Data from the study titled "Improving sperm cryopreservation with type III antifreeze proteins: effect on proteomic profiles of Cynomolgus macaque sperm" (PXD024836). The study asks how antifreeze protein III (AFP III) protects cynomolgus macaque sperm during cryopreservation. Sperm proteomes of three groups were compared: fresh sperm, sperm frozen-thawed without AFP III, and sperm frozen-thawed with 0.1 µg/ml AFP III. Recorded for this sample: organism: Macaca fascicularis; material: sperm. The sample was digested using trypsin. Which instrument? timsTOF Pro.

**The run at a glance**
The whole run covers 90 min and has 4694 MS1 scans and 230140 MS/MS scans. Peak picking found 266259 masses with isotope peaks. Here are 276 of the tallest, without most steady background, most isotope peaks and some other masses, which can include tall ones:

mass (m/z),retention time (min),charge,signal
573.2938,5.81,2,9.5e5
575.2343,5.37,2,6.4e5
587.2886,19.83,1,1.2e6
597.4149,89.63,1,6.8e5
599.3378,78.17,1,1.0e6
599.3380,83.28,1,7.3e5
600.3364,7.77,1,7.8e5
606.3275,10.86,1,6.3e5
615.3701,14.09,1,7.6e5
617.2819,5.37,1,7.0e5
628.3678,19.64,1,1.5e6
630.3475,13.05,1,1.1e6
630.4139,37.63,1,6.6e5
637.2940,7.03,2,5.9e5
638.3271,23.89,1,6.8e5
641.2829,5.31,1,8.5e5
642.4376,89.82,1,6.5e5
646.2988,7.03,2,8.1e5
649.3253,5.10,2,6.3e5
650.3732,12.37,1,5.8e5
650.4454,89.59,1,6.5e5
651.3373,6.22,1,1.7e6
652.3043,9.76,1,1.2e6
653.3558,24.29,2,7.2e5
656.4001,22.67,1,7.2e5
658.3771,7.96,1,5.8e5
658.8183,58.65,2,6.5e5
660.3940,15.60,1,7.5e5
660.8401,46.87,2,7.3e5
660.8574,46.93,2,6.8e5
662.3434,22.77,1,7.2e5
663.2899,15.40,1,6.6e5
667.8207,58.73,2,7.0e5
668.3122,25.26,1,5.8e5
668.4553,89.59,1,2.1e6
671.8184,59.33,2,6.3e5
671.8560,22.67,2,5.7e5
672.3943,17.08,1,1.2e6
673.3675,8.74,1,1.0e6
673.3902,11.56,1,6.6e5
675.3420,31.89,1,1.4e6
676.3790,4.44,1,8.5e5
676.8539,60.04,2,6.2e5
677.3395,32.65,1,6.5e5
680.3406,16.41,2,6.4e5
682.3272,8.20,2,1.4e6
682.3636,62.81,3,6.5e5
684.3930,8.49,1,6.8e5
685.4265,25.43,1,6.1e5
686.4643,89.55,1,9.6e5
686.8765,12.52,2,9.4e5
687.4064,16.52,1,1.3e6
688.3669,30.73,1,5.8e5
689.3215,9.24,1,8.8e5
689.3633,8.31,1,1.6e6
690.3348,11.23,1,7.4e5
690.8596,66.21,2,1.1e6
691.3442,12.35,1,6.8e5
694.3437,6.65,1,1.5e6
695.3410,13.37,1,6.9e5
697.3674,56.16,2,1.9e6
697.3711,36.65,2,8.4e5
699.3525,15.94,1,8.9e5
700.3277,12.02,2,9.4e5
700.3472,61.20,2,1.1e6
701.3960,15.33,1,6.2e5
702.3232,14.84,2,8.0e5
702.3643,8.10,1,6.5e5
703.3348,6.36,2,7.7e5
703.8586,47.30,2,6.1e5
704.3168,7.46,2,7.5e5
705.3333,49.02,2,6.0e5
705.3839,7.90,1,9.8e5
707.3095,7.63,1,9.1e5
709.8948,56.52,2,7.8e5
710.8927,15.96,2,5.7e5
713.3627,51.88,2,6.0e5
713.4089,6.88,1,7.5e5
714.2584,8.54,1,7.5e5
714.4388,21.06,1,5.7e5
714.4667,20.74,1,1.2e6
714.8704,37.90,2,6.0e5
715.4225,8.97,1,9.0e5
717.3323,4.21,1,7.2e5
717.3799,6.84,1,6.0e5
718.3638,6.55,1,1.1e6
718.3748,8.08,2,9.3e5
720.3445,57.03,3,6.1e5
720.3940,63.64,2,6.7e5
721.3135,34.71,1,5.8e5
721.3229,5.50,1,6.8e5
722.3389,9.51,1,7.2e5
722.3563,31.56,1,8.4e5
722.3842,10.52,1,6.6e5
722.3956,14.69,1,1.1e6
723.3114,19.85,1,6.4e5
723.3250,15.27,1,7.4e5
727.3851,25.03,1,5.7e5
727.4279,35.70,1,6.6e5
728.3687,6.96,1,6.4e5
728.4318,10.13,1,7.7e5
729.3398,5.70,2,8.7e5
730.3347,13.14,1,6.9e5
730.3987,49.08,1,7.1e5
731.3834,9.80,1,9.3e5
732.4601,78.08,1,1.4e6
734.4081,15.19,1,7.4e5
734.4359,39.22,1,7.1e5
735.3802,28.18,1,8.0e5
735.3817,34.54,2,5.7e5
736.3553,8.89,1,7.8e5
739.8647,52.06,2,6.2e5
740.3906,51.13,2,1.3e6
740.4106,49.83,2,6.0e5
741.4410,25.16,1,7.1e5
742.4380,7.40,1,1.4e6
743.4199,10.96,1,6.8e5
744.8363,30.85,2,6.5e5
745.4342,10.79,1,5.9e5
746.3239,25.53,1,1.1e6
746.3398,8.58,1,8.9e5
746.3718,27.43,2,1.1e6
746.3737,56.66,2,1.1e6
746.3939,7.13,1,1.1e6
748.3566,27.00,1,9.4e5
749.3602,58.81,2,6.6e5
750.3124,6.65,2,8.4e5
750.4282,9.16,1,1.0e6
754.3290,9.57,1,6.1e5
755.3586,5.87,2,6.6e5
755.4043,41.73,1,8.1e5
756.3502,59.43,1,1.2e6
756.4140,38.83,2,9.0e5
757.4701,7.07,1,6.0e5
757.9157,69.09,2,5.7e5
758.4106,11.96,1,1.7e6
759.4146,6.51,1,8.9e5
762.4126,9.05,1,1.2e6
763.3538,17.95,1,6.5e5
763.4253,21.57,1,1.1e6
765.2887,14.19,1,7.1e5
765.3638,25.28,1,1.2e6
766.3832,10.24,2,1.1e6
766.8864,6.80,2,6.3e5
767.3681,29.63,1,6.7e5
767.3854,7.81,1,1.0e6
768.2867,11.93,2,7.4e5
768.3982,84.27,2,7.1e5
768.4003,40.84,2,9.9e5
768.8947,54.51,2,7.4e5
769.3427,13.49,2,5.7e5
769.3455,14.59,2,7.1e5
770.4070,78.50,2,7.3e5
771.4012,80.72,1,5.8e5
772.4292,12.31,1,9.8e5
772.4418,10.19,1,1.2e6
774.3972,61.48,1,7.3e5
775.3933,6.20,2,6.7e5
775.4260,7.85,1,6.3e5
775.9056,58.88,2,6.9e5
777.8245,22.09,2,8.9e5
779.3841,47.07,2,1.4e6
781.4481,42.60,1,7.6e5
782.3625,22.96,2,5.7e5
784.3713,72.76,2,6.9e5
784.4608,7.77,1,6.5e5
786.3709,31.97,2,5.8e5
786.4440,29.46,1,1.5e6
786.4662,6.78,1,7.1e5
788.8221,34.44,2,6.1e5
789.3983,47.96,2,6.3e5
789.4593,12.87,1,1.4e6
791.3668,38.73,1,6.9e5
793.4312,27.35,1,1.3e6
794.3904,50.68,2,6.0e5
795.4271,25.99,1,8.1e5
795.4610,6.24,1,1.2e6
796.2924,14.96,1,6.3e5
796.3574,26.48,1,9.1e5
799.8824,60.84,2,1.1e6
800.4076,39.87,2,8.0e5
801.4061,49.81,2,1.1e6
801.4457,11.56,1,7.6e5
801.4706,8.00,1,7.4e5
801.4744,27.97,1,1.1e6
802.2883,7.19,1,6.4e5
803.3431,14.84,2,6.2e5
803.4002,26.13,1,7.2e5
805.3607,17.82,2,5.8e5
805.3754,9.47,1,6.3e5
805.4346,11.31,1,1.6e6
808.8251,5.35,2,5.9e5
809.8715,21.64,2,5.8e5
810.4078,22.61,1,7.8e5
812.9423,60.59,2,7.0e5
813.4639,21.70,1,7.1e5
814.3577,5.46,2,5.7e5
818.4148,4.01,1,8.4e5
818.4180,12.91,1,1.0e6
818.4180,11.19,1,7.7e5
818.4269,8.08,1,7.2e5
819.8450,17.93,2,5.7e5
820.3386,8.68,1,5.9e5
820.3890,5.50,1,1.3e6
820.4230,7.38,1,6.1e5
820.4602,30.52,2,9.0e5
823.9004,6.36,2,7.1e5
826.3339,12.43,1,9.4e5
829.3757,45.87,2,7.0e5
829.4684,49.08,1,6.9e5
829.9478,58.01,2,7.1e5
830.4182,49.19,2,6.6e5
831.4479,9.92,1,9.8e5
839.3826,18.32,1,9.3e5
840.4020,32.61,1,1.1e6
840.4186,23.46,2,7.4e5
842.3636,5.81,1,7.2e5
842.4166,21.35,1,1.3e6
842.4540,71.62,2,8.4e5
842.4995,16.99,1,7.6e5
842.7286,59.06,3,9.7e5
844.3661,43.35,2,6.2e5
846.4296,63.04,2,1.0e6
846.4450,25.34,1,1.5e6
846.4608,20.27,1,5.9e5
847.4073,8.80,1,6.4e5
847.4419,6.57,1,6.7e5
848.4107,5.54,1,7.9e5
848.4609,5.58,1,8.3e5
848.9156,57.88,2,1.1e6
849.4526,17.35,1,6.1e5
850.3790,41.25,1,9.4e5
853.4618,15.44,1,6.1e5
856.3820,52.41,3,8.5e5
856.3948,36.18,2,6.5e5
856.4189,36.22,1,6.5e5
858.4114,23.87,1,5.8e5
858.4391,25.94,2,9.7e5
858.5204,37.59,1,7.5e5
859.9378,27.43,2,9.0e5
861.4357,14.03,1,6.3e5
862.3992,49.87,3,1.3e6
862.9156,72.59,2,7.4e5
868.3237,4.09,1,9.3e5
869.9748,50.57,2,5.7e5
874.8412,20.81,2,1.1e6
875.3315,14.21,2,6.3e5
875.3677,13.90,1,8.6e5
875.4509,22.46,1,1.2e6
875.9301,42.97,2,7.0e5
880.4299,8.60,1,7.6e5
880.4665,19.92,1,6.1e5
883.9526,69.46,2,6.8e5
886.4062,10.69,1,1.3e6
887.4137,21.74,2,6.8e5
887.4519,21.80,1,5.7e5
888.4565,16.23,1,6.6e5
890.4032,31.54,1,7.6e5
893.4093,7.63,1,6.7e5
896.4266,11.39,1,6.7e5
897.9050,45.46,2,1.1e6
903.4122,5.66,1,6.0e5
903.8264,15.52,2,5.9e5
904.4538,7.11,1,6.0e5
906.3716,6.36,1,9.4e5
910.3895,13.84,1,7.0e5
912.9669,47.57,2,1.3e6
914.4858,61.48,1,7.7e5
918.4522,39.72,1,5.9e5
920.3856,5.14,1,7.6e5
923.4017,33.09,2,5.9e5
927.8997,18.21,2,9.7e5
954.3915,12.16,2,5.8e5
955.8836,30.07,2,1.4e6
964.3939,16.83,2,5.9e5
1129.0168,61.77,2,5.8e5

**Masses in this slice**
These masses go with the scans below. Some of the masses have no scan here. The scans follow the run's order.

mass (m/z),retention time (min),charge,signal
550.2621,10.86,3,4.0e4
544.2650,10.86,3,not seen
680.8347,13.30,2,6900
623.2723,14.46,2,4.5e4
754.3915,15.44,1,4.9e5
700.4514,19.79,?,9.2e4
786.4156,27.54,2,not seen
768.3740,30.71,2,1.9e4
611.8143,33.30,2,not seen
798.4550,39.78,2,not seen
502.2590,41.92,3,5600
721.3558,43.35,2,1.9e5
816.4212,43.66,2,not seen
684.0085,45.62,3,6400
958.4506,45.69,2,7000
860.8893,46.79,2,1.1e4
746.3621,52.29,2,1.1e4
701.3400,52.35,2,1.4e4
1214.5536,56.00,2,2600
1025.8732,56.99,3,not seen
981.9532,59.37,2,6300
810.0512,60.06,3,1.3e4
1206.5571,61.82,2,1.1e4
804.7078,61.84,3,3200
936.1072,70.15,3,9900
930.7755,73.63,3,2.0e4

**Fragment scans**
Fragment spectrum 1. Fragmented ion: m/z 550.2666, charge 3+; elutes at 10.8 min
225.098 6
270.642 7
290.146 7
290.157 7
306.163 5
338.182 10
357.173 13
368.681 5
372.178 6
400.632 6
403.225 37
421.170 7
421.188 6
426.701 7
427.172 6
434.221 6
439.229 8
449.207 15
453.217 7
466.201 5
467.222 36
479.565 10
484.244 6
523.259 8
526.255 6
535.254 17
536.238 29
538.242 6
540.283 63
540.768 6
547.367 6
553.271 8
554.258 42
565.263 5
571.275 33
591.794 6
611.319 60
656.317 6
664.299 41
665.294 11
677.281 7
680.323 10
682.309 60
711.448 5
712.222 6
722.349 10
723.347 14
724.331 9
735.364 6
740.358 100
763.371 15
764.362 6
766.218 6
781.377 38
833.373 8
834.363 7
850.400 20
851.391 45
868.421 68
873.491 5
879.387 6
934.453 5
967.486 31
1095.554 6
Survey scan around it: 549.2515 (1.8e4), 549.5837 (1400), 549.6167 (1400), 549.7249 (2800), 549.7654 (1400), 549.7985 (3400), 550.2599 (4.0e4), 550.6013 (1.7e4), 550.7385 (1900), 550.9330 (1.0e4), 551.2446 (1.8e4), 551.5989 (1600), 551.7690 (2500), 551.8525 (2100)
Ions assigned:
* 290.146 = y2 +DR
* 403.225 = y3 +L
* 540.283 = y4 +H
* 270.642 = y4 2+
* 611.319 = y5 +A
* 306.163 = y5 2+
* 740.358 = y6 +E
* 868.421 = y7 +Q
* 967.486 = y8 +V
* 484.244 = y8 2+
* 1095.554 = y9 +Q
* 591.794 = y10 2+ +S
* 656.317 = y11 2+ +E
* 225.098 = b2 +HS
* 338.182 = b3 +L
* 467.222 = b4 +E
* 554.258 = b5 +S
* 682.309 = b6 +Q
* 781.377 = b7 +V
* 680.323 = b12 2+
* 523.259 = y4-NH3
* 722.349 = y6-H2O
* 723.347 = y6-NH3
* 850.400 = y7-H2O
* 851.391 = y7-NH3
* 449.207 = b4-H2O
* 536.238 = b5-H2O
* 664.299 = b6-H2O
* 665.294 = b6-NH3
* 763.371 = b7-H2O
* 764.362 = b7-NH3
* 439.229 = a4
* 526.255 = a5
* 357.173 = int(VQE)
* 466.201 = int(QEAH)
Best match: HSLESQVQEAHLDR
Confidence in the match: 99%
Alternatives: none in contention

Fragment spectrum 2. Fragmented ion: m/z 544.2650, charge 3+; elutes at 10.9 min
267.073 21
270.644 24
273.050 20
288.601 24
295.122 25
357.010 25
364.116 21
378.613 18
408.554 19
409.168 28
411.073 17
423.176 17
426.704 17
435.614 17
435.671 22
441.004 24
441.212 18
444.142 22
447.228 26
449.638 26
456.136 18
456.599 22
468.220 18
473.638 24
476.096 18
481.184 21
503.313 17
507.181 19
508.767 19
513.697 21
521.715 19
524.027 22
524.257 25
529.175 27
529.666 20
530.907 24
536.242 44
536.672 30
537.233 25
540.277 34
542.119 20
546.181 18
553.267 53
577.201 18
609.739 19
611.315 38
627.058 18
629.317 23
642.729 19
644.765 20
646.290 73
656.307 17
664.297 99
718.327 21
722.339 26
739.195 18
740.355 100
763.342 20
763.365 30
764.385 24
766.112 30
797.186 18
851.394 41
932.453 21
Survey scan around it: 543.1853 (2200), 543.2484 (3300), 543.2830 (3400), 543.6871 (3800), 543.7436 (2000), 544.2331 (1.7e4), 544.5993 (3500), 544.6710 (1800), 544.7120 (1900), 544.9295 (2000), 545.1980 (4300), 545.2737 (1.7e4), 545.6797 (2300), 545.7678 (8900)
Relative to scan 1, this peptide measures about 18.00 Da lighter. Recurring here: that scan's y4, y4 2+, y5, y6 and y11 2+. Moved by the same mass: scan 1's b5 to 536.242, b6 to 664.297, b7 to 763.365.
Ions assigned:
* 540.277 = y4
* 270.644 = y4 2+
* 611.315 = y5 +A
* 740.355 = y6 +E
* 656.307 = y11 2+
* 536.242 = b5
* 664.297 = b6 +Q
* 763.365 = b7 +V
* 722.339 = y6-H2O
* 851.394 = y7-NH3
* 646.290 = b6-H2O
Best match: HS(-h2o)LESQVQEAHLDR
Confidence in the match: 65%
Alternatives: HSLES(-h2o)QVQEAHLDR - 10%; HSLE(-h2o)SQVQEAHLDR - 10%
Too few site-determining ions to place the modification firmly.

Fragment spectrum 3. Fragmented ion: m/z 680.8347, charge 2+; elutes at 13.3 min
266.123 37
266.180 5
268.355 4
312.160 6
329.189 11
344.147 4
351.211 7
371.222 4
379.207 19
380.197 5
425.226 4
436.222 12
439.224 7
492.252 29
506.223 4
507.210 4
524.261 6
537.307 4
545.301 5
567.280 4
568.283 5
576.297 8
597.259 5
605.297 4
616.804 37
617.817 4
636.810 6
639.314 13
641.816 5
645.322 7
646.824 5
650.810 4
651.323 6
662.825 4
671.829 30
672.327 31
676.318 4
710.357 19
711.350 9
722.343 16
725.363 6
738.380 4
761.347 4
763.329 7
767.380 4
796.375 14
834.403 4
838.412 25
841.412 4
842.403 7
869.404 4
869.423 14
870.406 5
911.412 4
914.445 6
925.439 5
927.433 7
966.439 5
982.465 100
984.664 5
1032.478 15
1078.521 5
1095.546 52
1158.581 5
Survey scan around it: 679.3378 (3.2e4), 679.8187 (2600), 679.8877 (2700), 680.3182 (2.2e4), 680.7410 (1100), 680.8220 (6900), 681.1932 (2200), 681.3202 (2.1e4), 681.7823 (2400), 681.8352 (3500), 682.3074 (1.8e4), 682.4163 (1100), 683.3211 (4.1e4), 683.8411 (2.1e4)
Ions assigned:
* 329.189 = y3 +PGR
* 492.252 = y4 +Y
* 639.314 = y5 +F
* 710.357 = y6 +A
* 838.412 = y7 +Q
* 925.439 = y8 +S
* 982.465 = y9 +G
* 1095.546 = y10 +L
* 616.804 = y11 2+ +H
* 645.322 = y12 2+ +G
* 266.123 = b3 +AGH
* 379.207 = b4 +L
* 436.222 = b5 +G
* 651.323 = b7 +SQ
* 722.343 = b8 +A
* 869.423 = b9 +F
* 1032.478 = b10 +Y
* 312.160 = y3-NH3
* 1078.521 = y10-NH3
* 636.810 = y12-NH3 2+
* 351.211 = a4
* 671.829 = precursor-H2O 2+
* 672.327 = precursor-NH3 2+
Best match: AGHLGSQAFYPGR
Confidence in the match: 99%
Alternatives: none in contention

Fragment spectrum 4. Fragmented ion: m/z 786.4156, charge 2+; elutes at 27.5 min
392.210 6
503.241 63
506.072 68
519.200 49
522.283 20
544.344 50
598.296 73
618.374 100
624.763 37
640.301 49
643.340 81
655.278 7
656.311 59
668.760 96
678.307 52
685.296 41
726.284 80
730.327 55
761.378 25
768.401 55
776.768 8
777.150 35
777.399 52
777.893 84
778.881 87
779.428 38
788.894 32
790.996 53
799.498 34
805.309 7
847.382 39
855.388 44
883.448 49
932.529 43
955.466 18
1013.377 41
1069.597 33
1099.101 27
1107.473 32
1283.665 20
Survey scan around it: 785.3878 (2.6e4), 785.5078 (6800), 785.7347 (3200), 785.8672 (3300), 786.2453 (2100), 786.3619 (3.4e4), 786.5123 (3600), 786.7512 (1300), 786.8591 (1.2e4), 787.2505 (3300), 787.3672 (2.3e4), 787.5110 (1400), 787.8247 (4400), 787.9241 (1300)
Ions assigned:
* 392.210 = y4
* 618.374 = y6 +LL
* 932.529 = y9 +SQV
* 1069.597 = y10 +H
* 503.241 = b5
* 640.301 = b6 +H
* 855.388 = b8 +SQ
* 777.399 = precursor-H2O 2+
* 777.893 = precursor-NH3 2+
Best match: LSSNTHSQVLLTGSK
Confidence in the match: 80%
Alternatives: none in contention

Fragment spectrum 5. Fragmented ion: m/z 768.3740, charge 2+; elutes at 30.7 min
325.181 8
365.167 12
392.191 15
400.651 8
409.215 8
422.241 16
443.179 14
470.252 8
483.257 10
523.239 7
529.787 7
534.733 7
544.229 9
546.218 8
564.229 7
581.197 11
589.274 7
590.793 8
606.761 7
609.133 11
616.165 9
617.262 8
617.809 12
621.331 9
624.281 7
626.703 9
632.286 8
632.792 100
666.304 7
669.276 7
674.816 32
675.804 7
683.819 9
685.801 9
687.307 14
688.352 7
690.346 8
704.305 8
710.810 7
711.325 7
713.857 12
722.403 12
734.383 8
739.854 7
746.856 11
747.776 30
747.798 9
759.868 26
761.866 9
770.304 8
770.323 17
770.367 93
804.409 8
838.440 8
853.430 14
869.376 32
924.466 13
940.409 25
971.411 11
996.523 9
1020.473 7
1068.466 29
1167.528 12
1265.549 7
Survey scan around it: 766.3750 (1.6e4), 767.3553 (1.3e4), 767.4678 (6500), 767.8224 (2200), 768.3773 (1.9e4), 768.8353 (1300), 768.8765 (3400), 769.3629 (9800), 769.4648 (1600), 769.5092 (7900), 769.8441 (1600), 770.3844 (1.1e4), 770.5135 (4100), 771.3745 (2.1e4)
Ions assigned:
* 409.215 = y3 +DFK
* 523.239 = y4 +N
* 869.376 = y7 +TNM
* 940.409 = y8 +A
* 1068.466 = y9 +Q
* 534.733 = y9 2+
* 1167.528 = y10 +V
* 632.792 = y11 2+ +P
* 624.281 = y11-NH3 2+
* 674.816 = y12-NH3 2+
* 759.868 = precursor-NH3 2+
* 325.181 = int(PVQ)
Best match: IGTPVQATNMNDFK
Confidence in the match: 90%
Alternatives: none in contention

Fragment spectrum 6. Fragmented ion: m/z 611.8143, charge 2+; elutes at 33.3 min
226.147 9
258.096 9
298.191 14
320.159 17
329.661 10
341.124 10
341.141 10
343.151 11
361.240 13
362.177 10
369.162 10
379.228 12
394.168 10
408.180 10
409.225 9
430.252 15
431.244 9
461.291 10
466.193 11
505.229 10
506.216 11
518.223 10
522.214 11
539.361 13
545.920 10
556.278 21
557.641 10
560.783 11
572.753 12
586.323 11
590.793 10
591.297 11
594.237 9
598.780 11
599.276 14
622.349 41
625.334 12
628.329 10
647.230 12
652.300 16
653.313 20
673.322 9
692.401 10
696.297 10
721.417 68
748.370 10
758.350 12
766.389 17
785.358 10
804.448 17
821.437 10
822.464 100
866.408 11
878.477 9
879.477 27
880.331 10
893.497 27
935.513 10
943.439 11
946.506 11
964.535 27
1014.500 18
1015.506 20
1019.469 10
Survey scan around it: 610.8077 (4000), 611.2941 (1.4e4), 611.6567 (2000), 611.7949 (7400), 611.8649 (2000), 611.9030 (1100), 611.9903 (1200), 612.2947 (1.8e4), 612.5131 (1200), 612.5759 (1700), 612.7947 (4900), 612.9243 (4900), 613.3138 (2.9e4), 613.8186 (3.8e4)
Ions assigned:
* 361.240 = y3 +TLK
* 622.349 = y5 +FN
* 721.417 = y6 +V
* 822.464 = y7 +T
* 893.497 = y8 +A
* 964.535 = y9 +A
* 804.448 = y7-H2O
Best match: EEAATVFNTLK
Confidence in the match: 99%
Alternatives: none in contention

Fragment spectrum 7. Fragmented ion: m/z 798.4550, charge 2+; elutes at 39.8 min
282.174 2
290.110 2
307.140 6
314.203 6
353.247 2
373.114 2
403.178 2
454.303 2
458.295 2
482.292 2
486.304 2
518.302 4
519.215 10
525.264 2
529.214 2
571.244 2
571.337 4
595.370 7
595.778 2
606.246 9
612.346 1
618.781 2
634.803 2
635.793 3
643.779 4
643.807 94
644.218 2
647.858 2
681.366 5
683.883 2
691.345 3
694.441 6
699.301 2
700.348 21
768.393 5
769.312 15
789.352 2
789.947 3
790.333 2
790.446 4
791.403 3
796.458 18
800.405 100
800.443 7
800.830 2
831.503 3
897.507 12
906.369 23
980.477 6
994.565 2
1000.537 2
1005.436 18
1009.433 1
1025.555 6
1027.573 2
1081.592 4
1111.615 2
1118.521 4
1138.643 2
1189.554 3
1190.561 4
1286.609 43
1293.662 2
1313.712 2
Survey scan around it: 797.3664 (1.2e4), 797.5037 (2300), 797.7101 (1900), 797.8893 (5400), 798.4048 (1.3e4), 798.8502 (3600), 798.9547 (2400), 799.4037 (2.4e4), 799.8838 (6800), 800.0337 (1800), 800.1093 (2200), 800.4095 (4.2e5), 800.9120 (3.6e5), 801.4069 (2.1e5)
Ions assigned:
* 486.304 = y4
* 796.458 = y7 +PVN
* 1025.555 = y9 +QT
* 1138.643 = y10 +L
* 571.337 = b6
* 800.443 = b8 +QT
* 897.507 = b9 +P
* 647.858 = y12-H2O 2+
* 789.947 = precursor-NH3 2+
* 790.446 = precursor-NH3 2+ 13C
Best match: LVASSLQTPVNPITR
Confidence in the match: 90%
Alternatives: none in contention

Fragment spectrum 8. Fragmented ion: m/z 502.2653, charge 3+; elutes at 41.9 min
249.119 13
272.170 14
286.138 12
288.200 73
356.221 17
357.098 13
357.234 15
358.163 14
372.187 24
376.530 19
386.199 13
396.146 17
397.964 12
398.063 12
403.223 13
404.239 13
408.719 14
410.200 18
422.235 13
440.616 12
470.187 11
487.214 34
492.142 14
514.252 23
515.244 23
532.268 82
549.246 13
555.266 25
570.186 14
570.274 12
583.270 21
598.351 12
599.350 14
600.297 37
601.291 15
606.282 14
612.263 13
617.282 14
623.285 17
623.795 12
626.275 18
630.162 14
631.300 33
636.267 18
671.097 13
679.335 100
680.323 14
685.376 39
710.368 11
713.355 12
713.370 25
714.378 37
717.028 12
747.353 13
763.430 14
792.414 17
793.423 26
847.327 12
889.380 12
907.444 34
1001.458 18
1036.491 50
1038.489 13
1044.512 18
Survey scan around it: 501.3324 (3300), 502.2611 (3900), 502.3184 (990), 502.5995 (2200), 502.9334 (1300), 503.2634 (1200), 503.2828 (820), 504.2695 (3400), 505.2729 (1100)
Ions assigned:
* 288.200 = y2 +LR
* 403.223 = y3 +D
* 532.268 = y4 +E
* 679.335 = y5 +F
* 792.414 = y6 +I
* 907.444 = y7 +D
* 1036.491 = y8 +E
* 598.351 = b5
* 713.370 = b6 +D
* 386.199 = y3-NH3
* 514.252 = y4-H2O
* 515.244 = y4-NH3
* 631.300 = y10-NH3 2+
* 600.297 = b10-H2O 2+
* 372.187 = int(NKE)
* 487.214 = int(NKED)
Best match: LINKEDIFEDLR
Confidence in the match: 99%
Alternatives: none in contention

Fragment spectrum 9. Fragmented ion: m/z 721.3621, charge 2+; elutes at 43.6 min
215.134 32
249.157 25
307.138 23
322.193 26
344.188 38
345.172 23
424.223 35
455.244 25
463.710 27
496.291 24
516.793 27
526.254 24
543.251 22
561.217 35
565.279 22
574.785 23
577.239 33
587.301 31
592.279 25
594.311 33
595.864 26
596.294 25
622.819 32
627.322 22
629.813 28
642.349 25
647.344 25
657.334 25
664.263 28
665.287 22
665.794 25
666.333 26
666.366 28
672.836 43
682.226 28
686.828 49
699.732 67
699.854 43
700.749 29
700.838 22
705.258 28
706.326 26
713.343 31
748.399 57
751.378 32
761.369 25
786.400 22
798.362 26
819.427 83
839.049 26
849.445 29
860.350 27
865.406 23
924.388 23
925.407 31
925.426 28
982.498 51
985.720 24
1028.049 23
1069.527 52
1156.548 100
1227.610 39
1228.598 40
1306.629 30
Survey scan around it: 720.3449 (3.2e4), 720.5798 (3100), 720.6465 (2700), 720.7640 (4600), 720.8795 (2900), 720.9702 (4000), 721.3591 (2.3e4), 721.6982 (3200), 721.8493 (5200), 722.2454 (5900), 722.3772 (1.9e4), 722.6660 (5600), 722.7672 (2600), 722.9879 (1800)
Ions assigned:
* 748.399 = y6
* 819.427 = y7 +A
* 982.498 = y8 +Y
* 1069.527 = y9 +S
* 1156.548 = y10 +S
* 1227.610 = y11 +A
* 344.188 = y3-H2O
* 345.172 = y3-NH3
* 526.254 = y9-H2O 2+
Best match: TLASSYASWIQSK
Confidence in the match: 99%
Alternatives: none in contention

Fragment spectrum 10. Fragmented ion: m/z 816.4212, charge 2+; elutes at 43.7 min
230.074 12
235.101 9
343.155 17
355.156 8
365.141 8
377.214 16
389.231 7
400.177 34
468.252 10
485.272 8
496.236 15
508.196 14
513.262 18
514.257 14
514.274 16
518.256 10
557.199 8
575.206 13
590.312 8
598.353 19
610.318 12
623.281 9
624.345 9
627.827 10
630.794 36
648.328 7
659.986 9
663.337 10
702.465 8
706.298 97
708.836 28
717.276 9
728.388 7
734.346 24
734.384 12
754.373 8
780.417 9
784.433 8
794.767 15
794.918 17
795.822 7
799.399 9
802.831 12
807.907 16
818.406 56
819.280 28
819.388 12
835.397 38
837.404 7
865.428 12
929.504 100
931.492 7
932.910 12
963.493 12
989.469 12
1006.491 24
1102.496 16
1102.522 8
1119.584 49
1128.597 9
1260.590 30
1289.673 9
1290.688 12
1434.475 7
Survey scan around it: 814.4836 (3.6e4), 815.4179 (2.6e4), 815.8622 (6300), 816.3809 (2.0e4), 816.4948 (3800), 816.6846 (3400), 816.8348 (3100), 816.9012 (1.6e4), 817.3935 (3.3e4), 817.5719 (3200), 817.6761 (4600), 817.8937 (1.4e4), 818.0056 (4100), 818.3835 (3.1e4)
Ions assigned:
* 389.231 = y3 +IEK
* 734.346 = y6 +SEE
* 835.397 = y7 +T
* 1006.491 = y8 +K(carb)
* 1119.584 = y9 +I
* 1289.673 = y11 +GI
* 230.074 = b2 +DN
* 343.155 = b3 +L
* 400.177 = b4 +G
* 513.262 = b5 +I
* 989.469 = y8-NH3
* 496.236 = b5-NH3
* 780.417 = b7-NH3
* 807.907 = precursor-NH3 2+
* 1290.688 = y11 13C
Best match: DNLGIIK(carb)TSEEIEK
Confidence in the match: 90%
Alternatives: none in contention

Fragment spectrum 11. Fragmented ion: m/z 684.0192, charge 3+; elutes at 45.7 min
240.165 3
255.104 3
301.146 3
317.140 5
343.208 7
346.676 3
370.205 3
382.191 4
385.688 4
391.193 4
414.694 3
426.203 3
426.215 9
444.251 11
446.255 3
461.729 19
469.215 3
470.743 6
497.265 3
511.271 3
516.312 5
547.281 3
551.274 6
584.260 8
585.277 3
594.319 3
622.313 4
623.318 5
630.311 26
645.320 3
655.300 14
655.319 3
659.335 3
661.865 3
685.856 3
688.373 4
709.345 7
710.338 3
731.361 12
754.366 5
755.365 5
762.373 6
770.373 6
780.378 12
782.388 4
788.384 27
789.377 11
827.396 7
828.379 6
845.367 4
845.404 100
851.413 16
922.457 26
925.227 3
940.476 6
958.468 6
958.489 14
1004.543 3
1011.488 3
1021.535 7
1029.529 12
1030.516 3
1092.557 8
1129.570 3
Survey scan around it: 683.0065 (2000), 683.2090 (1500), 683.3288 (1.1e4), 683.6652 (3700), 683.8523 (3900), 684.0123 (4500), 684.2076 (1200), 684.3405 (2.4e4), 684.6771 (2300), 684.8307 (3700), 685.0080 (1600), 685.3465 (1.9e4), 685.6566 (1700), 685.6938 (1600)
Ions assigned:
* 343.208 = y3 +PAR
* 444.251 = y4 +T
* 630.311 = y6 +GE
* 731.361 = y7 +T
* 788.384 = y8 +G
* 845.404 = y9 +G
* 958.489 = y10 +L
* 1029.529 = y11 +A
* 551.274 = b6
* 622.313 = b7 +A
* 709.345 = b8 +S
* 780.378 = b9 +A
* 851.413 = b10 +A
* 922.457 = b11 +A
* 1021.535 = b12 +V
* 1092.557 = b13 +A
* 770.373 = y8-H2O
* 385.688 = y8-H2O 2+
* 827.396 = y9-H2O
* 828.379 = y9-NH3
* 414.694 = y9-NH3 2+
* 940.476 = y10-H2O
* 470.743 = y10-H2O 2+
* 762.373 = b9-H2O
* 240.165 = a3
* 594.319 = a7
* 301.146 = int(ASAA)
Best match: PGLPGEASAAAVALGGTGETPAR
Confidence in the match: 90%
Alternatives: none in contention

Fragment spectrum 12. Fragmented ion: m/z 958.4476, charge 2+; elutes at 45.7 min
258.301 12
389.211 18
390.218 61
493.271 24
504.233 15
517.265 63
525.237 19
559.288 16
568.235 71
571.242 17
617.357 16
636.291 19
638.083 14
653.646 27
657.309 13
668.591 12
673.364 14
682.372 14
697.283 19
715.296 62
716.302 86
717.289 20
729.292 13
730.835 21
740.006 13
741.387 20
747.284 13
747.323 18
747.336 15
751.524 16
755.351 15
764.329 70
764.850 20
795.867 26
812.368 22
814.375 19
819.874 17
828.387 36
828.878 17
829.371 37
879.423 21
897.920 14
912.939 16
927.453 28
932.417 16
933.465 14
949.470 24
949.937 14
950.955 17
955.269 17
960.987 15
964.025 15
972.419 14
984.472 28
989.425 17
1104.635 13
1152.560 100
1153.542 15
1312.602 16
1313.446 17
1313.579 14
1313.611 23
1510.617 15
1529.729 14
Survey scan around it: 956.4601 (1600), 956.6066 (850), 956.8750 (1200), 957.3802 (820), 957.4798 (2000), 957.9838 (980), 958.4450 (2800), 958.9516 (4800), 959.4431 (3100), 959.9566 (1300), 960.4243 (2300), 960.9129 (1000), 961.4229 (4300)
Ions assigned:
* 568.235 = y5
* 715.296 = y6 +F
* 814.375 = y7 +V
* 927.453 = y8 +L
* 984.472 = y9 +G
* 1152.560 = y11 +PA
* 1312.602 = y12 +C(cam)
* 828.387 = y15 2+ +QQS
* 389.211 = b3 +LFQ
* 517.265 = b4 +Q
* 764.329 = b6 +SC(cam)
* 932.417 = b8 +PA
* 989.425 = b9 +G
* 697.283 = y6-H2O
* 755.351 = y14-H2O 2+
* 819.874 = y15-NH3 2+
* 972.419 = b9-NH3
* 949.937 = precursor-NH3 2+
* 1313.611 = y12 13C
Best match: LFQQSC(cam)PAGLVFSSSC(cam)K
Confidence in the match: 99%
Alternatives: none in contention

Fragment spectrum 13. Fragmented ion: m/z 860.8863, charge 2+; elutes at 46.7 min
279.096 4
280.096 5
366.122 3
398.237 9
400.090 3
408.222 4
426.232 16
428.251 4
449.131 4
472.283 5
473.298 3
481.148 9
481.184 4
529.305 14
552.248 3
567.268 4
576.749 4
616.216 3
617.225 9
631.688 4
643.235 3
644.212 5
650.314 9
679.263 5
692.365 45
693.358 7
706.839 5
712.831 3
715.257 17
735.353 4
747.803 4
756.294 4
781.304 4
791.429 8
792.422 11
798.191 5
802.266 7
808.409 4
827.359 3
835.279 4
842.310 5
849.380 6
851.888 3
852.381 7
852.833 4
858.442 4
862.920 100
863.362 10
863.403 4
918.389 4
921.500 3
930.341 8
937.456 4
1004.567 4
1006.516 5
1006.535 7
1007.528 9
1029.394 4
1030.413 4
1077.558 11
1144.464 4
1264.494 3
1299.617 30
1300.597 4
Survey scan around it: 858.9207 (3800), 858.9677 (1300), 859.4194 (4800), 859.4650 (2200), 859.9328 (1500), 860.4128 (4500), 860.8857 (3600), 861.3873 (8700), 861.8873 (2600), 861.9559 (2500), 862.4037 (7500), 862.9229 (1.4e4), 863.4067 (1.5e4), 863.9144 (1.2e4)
Ions assigned:
* 472.283 = y4
* 529.305 = y5 +G
* 692.365 = y6 +Y
* 791.429 = y7 +V
* 1006.535 = y9 +SQ
* 1077.558 = y10 +A
* 279.096 = b2 +DY
* 366.122 = b3 +S
* 481.148 = b4 +D
* 644.212 = b5 +Y
* 715.257 = b6 +A
* 930.341 = b8 +SQ
* 1029.394 = b9 +V
* 712.831 = y13-H2O 2+
* 616.216 = a5
* 851.888 = precursor-H2O 2+
* 852.381 = precursor-NH3 2+
Best match: DYSDYASQVYGPLSR
Confidence in the match: 99%
Alternatives: none in contention

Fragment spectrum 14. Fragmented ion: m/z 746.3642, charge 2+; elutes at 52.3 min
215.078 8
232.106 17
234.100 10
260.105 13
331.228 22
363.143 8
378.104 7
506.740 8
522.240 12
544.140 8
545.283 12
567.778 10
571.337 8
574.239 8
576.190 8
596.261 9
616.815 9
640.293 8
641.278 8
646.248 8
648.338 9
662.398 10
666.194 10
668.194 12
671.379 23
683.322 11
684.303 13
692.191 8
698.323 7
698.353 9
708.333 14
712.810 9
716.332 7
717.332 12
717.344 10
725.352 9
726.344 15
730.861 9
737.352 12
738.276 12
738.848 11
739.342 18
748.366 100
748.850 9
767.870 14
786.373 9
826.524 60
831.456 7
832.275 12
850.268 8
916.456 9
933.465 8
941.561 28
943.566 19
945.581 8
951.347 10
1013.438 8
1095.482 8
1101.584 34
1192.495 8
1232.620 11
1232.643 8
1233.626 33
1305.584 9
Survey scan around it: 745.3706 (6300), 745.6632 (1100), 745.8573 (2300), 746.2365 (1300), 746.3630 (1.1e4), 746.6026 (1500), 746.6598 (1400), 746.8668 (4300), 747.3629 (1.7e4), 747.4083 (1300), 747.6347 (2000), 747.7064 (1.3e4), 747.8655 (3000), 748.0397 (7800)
Ions assigned:
* 331.228 = y3 +ALK
* 826.524 = y8
* 941.561 = y9 +D
* 1101.584 = y10 +C(cam)
* 1232.643 = y11 +M
* 616.815 = y11 2+
* 260.105 = b2 +C(cam)V
* 666.194 = b5 +MC(cam)D
* 850.268 = b7 +PS
* 832.275 = b7-H2O
* 232.106 = a2
* 363.143 = a3
* 737.352 = precursor-H2O 2+
Best match: C(cam)VMC(cam)DPSVVLALK
Confidence in the match: 85%
Alternatives: none in contention

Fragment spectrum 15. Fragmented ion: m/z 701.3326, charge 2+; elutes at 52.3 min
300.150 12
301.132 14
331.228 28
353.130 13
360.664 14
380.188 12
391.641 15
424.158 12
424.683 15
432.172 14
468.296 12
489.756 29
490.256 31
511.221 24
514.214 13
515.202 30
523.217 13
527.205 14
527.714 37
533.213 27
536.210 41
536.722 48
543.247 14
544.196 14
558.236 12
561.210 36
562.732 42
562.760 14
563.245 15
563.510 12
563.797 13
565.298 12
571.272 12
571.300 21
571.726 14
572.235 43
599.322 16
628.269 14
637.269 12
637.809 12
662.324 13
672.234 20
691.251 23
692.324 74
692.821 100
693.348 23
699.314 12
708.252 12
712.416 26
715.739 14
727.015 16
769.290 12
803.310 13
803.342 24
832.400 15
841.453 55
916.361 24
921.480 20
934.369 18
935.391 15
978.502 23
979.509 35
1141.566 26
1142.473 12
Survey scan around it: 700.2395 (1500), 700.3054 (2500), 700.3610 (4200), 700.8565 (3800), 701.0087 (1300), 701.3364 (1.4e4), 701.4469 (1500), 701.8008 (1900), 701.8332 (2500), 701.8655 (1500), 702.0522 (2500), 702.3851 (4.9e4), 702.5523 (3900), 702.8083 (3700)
Ions assigned:
* 331.228 = y3 +ALK
* 468.296 = y4 +H
* 599.322 = y5 +M
* 712.416 = y6 +I
* 841.453 = y7 +E
* 978.502 = y8 +H
* 489.756 = y8 2+
* 1141.566 = y9 +Y
* 571.300 = y9 2+
* 424.158 = b3 +EMY
* 561.210 = b4 +H
* 803.342 = b6 +EI
* 934.369 = b7 +M
* 536.210 = b8 2+ +H
* 1142.473 = b9 +A
* 628.269 = b10 2+ +L
* 672.234 = b5-H2O
* 916.361 = b7-H2O
* 527.205 = b8-H2O 2+
* 562.732 = b9-H2O 2+
* 533.213 = a4
* 692.324 = precursor-H2O 2+
* 692.821 = precursor-NH3 2+
* 380.188 = int(HEI)
* 490.256 = y8 2+ 13C
Best match: EMYHEIMHALK
Confidence in the match: 99%
Alternatives: none in contention

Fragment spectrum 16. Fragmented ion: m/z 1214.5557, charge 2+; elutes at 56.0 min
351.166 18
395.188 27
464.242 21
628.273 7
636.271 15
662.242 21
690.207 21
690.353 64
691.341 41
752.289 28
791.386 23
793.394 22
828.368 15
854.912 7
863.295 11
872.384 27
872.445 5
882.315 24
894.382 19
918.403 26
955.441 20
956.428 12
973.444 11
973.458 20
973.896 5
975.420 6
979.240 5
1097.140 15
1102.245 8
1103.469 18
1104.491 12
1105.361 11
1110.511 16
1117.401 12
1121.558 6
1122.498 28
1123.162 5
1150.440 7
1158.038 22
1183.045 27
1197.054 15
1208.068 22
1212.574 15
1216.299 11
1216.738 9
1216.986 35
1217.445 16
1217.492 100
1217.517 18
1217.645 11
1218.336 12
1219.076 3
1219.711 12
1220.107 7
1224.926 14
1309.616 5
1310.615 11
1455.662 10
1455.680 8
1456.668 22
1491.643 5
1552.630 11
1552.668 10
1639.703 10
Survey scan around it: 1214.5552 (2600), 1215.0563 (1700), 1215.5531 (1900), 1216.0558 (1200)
Ions assigned:
* 351.166 = y3 +GM(ox)K
* 690.353 = y6 +PEI
* 791.386 = y7 +T
* 1110.511 = y10 +GDF
* 1455.680 = y13 +FPT
* 872.384 = b8
* 973.444 = b9 +T
* 395.188 = b4-NH3
* 955.441 = b9-H2O
* 956.428 = b9-NH3
* 1103.469 = b10-NH3
Best match: NPISEETTTFPTGDFTPEIGM(ox)K
Confidence in the match: 85%
Alternatives: none in contention

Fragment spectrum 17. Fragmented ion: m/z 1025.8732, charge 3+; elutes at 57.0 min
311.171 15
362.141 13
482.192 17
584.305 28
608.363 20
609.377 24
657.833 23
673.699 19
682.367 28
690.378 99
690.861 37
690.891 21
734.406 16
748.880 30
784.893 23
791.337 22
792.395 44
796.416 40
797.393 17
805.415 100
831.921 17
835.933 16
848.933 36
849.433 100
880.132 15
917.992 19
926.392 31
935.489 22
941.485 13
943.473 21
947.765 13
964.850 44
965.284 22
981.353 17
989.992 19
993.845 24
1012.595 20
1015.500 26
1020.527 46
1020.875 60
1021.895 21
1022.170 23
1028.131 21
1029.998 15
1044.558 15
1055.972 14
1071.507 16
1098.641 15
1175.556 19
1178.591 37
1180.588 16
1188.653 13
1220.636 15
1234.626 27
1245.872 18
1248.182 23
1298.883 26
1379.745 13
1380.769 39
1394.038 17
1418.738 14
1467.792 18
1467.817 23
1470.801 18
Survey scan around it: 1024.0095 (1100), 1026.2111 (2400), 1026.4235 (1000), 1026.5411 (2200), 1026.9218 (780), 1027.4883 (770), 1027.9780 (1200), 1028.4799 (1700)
Ions assigned:
* 608.363 = y6
* 1379.745 = y13
* 690.378 = y13 2+
* 682.367 = b7
* 797.393 = b8 +D
* 748.880 = b14 2+
* 805.415 = b15 2+ +L
* 848.933 = b16 2+ +S
* 989.992 = b19 2+ +PGQ
* 1071.507 = b20 2+ +Y
* 1234.626 = b23 2+ +NVL
* 796.416 = b15-H2O 2+
Best match: PSPSTLVDKDQSLQLSPGQYNVLPAPVPK
Confidence in the match: 90%
Alternatives: none in contention

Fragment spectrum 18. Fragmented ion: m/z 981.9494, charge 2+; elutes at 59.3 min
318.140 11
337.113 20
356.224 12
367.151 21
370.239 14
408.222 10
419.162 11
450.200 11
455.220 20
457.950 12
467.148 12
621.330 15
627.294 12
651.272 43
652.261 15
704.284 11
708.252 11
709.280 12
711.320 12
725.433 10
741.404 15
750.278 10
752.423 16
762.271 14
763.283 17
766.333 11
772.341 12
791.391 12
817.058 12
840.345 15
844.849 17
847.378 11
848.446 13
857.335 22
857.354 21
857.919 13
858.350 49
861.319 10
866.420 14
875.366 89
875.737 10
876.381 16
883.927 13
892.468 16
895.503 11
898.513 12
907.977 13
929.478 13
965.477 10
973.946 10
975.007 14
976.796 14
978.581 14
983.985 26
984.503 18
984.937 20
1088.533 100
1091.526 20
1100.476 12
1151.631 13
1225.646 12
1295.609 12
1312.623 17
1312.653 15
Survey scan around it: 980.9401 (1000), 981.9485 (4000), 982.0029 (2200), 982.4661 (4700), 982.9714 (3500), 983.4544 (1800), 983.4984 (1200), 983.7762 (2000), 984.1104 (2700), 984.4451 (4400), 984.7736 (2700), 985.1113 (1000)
Ions assigned:
* 337.113 = y3 +SAC(cam)
* 450.200 = y4 +I
* 651.272 = y6 +SN
* 1088.533 = y10
* 875.366 = b9
* 1100.476 = b11 +PQ
* 1312.623 = b13 +LV
* 857.354 = b9-H2O
* 858.350 = b9-NH3
* 1295.609 = b13-NH3
* 847.378 = a9
Best match: EGTDSSQGIPQLVSNISAC(cam)
Confidence in the match: 90%
Alternatives: none in contention

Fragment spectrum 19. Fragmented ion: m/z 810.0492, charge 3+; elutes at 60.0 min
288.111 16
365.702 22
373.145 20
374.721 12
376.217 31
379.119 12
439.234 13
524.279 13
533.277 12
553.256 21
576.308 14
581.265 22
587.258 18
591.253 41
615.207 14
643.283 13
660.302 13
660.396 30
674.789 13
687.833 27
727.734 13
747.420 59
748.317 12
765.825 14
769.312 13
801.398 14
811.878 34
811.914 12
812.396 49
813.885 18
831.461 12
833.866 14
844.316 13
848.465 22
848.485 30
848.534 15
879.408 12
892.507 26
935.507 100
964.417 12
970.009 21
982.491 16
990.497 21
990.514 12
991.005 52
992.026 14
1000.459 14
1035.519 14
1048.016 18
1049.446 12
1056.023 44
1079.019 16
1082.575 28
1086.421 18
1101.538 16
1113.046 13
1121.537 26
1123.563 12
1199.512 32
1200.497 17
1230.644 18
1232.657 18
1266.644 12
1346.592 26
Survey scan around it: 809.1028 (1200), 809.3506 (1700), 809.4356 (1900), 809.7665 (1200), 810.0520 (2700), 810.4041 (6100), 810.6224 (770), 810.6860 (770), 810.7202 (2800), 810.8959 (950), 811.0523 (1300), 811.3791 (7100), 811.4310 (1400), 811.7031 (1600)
Ions assigned:
* 376.217 = y4
* 660.396 = y6 +K(carb)I
* 747.420 = y7 +S
* 848.485 = y8 +T
* 935.507 = y9 +S
* 1082.575 = y10 +F
* 990.514 = y18 2+
* 1056.023 = y19 2+ +M
* 1121.537 = y20 2+ +M
* 1086.421 = b10
* 1199.512 = b11 +L
* 1346.592 = b12 +F
* 365.702 = y7-NH3 2+
* 831.461 = y8-NH3
* 533.277 = y10-NH3 2+
* 1113.046 = y20-NH3 2+
* 591.253 = b11-H2O 2+
Best match: GEMMDLQHGSLFFSTSK(carb)ITAGK
Confidence in the match: 40%
Alternatives: none in contention

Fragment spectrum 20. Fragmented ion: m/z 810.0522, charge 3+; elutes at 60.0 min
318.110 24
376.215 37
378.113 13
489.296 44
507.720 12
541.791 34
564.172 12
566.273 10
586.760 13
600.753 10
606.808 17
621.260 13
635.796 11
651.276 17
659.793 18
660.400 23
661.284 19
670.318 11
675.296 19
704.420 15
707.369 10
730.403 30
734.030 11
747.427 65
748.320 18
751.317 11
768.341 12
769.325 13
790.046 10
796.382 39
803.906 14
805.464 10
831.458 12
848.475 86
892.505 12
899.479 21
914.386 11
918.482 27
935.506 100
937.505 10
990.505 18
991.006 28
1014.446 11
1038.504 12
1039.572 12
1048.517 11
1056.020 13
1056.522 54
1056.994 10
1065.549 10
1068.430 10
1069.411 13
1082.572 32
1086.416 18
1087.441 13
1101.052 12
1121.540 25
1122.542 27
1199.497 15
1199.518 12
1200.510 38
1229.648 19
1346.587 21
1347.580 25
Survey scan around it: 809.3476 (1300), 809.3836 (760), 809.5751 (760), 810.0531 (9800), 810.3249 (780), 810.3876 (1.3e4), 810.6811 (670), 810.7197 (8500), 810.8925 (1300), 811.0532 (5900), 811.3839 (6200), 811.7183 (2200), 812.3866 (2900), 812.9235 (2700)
Ions assigned:
* 376.215 = y4
* 489.296 = y5 +I
* 660.400 = y6 +K(carb)
* 747.427 = y7 +S
* 848.475 = y8 +T
* 935.506 = y9 +S
* 1082.572 = y10 +F
* 541.791 = y10 2+
* 1229.648 = y11 +F
* 990.505 = y18 2+
* 1056.020 = y19 2+ +M
* 1121.540 = y20 2+ +M
* 318.110 = b3 +GEM
* 564.172 = b5 +MD
* 1086.416 = b10
* 1199.518 = b11 +L
* 1346.587 = b12 +F
* 730.403 = y7-NH3
* 831.458 = y8-NH3
* 918.482 = y9-NH3
* 1065.549 = y10-NH3
* 606.808 = y11-NH3 2+
* 803.906 = y15-NH3 2+
* 1068.430 = b10-H2O
* 1069.411 = b10-NH3
* 378.113 = int(MMD)
* 991.006 = y18 2+ 13C
* 1347.580 = b12 13C
Best match: GEMMDLQHGSLFFSTSK(carb)ITAGK
Confidence in the match: 90%
Alternatives: none in contention

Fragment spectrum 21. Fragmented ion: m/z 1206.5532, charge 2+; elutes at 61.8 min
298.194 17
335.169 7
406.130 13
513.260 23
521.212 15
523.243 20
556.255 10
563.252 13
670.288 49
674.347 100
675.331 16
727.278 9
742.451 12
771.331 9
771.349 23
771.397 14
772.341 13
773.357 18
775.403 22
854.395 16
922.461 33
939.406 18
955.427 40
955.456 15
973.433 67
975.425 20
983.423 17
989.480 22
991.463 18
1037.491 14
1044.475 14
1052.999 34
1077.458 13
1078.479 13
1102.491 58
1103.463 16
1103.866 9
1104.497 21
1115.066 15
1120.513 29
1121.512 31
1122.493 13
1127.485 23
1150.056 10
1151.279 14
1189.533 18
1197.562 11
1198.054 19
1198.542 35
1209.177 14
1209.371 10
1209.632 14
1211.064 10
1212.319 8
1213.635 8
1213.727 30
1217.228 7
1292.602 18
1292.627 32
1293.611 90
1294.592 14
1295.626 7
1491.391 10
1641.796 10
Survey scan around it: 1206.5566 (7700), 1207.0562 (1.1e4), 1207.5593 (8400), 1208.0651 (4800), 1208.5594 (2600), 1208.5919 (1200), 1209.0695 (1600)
Relative to scan 16, this peptide measures about 16.00 Da lighter. Shared peaks include that scan's b9. Moved by the same mass: that scan's y3 to 335.169, y6 to 674.347.
Ions assigned:
* 335.169 = y3 +GMK
* 674.347 = y6 +PEI
* 775.403 = y7 +T
* 922.461 = y8 +F
* 1037.491 = y9 +D
* 1292.627 = y12 +PTG
* 1641.796 = y15 +TTF
* 1044.475 = y19 2+
* 771.349 = b7
* 973.433 = b9 +TT
* 1120.513 = b10 +F
* 523.243 = b5-H2O
* 854.395 = b8-H2O
* 955.427 = b9-H2O
* 1102.491 = b10-H2O
* 1197.562 = precursor-H2O 2+
* 1198.054 = precursor-NH3 2+
* 556.255 = int(PISEE)
* 1121.512 = b10 13C
Best match: NPISEETTTFPTGDFTPEIGMK
Confidence in the match: 90%
Alternatives: none in contention

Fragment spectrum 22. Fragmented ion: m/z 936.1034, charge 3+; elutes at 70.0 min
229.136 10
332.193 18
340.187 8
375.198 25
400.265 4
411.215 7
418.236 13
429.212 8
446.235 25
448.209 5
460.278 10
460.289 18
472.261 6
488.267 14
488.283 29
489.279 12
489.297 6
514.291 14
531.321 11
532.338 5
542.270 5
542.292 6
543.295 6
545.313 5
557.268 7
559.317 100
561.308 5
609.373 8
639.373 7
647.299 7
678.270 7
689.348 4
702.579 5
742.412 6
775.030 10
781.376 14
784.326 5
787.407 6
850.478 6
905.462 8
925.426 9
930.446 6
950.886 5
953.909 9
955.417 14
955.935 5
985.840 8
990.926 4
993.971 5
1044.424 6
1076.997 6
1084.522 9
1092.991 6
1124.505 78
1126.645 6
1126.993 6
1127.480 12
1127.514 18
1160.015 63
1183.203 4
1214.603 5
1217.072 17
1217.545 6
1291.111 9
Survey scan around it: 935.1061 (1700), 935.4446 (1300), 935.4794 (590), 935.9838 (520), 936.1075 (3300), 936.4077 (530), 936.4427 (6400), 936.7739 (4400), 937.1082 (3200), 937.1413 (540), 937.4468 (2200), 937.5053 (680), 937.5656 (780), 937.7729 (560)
Ions assigned:
* 448.209 = y4
* 1124.505 = y21 2+
* 1160.015 = y22 2+ +A
* 375.198 = b3 +LNF
* 488.283 = b4 +L
* 559.317 = b5 +A
* 955.417 = y9-CH4SO
* 542.292 = b5-NH3
* 460.289 = a4
* 531.321 = a5
* 332.193 = int(FLA)
* 411.215 = int(LAPE)
* 446.235 = int(NFLA)
Best match: LNFLAPELPAVAEFSTSETM(ox)GHSADR
Confidence in the match: 60%
Alternatives: none in contention

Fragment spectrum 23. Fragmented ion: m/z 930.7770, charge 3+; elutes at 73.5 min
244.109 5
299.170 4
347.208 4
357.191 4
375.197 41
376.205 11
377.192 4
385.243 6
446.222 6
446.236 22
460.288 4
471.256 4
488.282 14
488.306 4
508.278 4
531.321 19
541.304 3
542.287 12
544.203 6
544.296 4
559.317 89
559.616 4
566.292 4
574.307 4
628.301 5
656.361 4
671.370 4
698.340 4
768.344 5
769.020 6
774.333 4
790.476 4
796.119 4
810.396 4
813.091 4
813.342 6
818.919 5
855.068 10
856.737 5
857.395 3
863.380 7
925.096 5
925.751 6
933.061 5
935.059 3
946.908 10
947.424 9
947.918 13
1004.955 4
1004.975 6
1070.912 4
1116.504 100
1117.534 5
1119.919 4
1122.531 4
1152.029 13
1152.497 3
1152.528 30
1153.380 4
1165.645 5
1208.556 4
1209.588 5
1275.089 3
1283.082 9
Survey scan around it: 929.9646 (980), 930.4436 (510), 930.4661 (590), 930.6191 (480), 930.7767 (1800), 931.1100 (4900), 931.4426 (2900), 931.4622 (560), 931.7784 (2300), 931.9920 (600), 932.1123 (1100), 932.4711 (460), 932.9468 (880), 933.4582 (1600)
Ions assigned:
* 813.342 = y15 2+
* 946.908 = y18 2+ +PAV
* 1116.504 = y21 2+ +PEL
* 1152.029 = y22 2+ +A
* 1208.556 = y23 2+ +L
* 855.068 = y24 3+ +F
* 375.197 = b3 +LNF
* 488.282 = b4 +L
* 559.317 = b5 +A
* 656.361 = b6 +P
* 1165.645 = b11
* 357.191 = b3-H2O
* 471.256 = b4-NH3
* 541.304 = b5-H2O
* 542.287 = b5-NH3
* 347.208 = a3
* 460.288 = a4
* 531.321 = a5
* 925.096 = precursor-NH3 3+
* 446.236 = int(NFLA)
* 1152.528 = y22 2+ 13C
Best match: LNFLAPELPAVAEFSTSETMGHSADR
Confidence in the match: 60%
Alternatives: none in contention

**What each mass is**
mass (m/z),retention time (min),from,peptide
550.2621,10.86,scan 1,HSLESQVQEAHLDR
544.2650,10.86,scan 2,HS(-h2o)LESQVQEAHLDR (site uncertain)
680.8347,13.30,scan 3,AGHLGSQAFYPGR
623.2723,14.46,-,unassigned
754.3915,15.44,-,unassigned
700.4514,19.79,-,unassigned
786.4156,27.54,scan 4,LSSNTHSQVLLTGSK (uncertain)
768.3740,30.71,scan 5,IGTPVQATNMNDFK
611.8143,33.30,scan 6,EEAATVFNTLK
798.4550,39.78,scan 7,LVASSLQTPVNPITR
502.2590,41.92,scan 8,LINKEDIFEDLR
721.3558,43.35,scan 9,TLASSYASWIQSK
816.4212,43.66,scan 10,DNLGIIK(carb)TSEEIEK
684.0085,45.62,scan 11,PGLPGEASAAAVALGGTGETPAR
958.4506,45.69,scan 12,LFQQSC(cam)PAGLVFSSSC(cam)K
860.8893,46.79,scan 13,DYSDYASQVYGPLSR
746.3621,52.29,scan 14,C(cam)VMC(cam)DPSVVLALK
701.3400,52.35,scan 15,EMYHEIMHALK
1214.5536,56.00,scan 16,NPISEETTTFPTGDFTPEIGM(ox)K
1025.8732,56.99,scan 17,PSPSTLVDKDQSLQLSPGQYNVLPAPVPK
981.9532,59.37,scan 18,EGTDSSQGIPQLVSNISAC(cam)
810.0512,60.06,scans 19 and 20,GEMMDLQHGSLFFSTSK(carb)ITAGK
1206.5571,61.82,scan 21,NPISEETTTFPTGDFTPEIGMK
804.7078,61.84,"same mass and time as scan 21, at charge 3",NPISEETTTFPTGDFTPEIGMK
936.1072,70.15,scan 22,LNFLAPELPAVAEFSTSETM(ox)GHSADR (uncertain)
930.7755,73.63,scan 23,LNFLAPELPAVAEFSTSETMGHSADR (uncertain)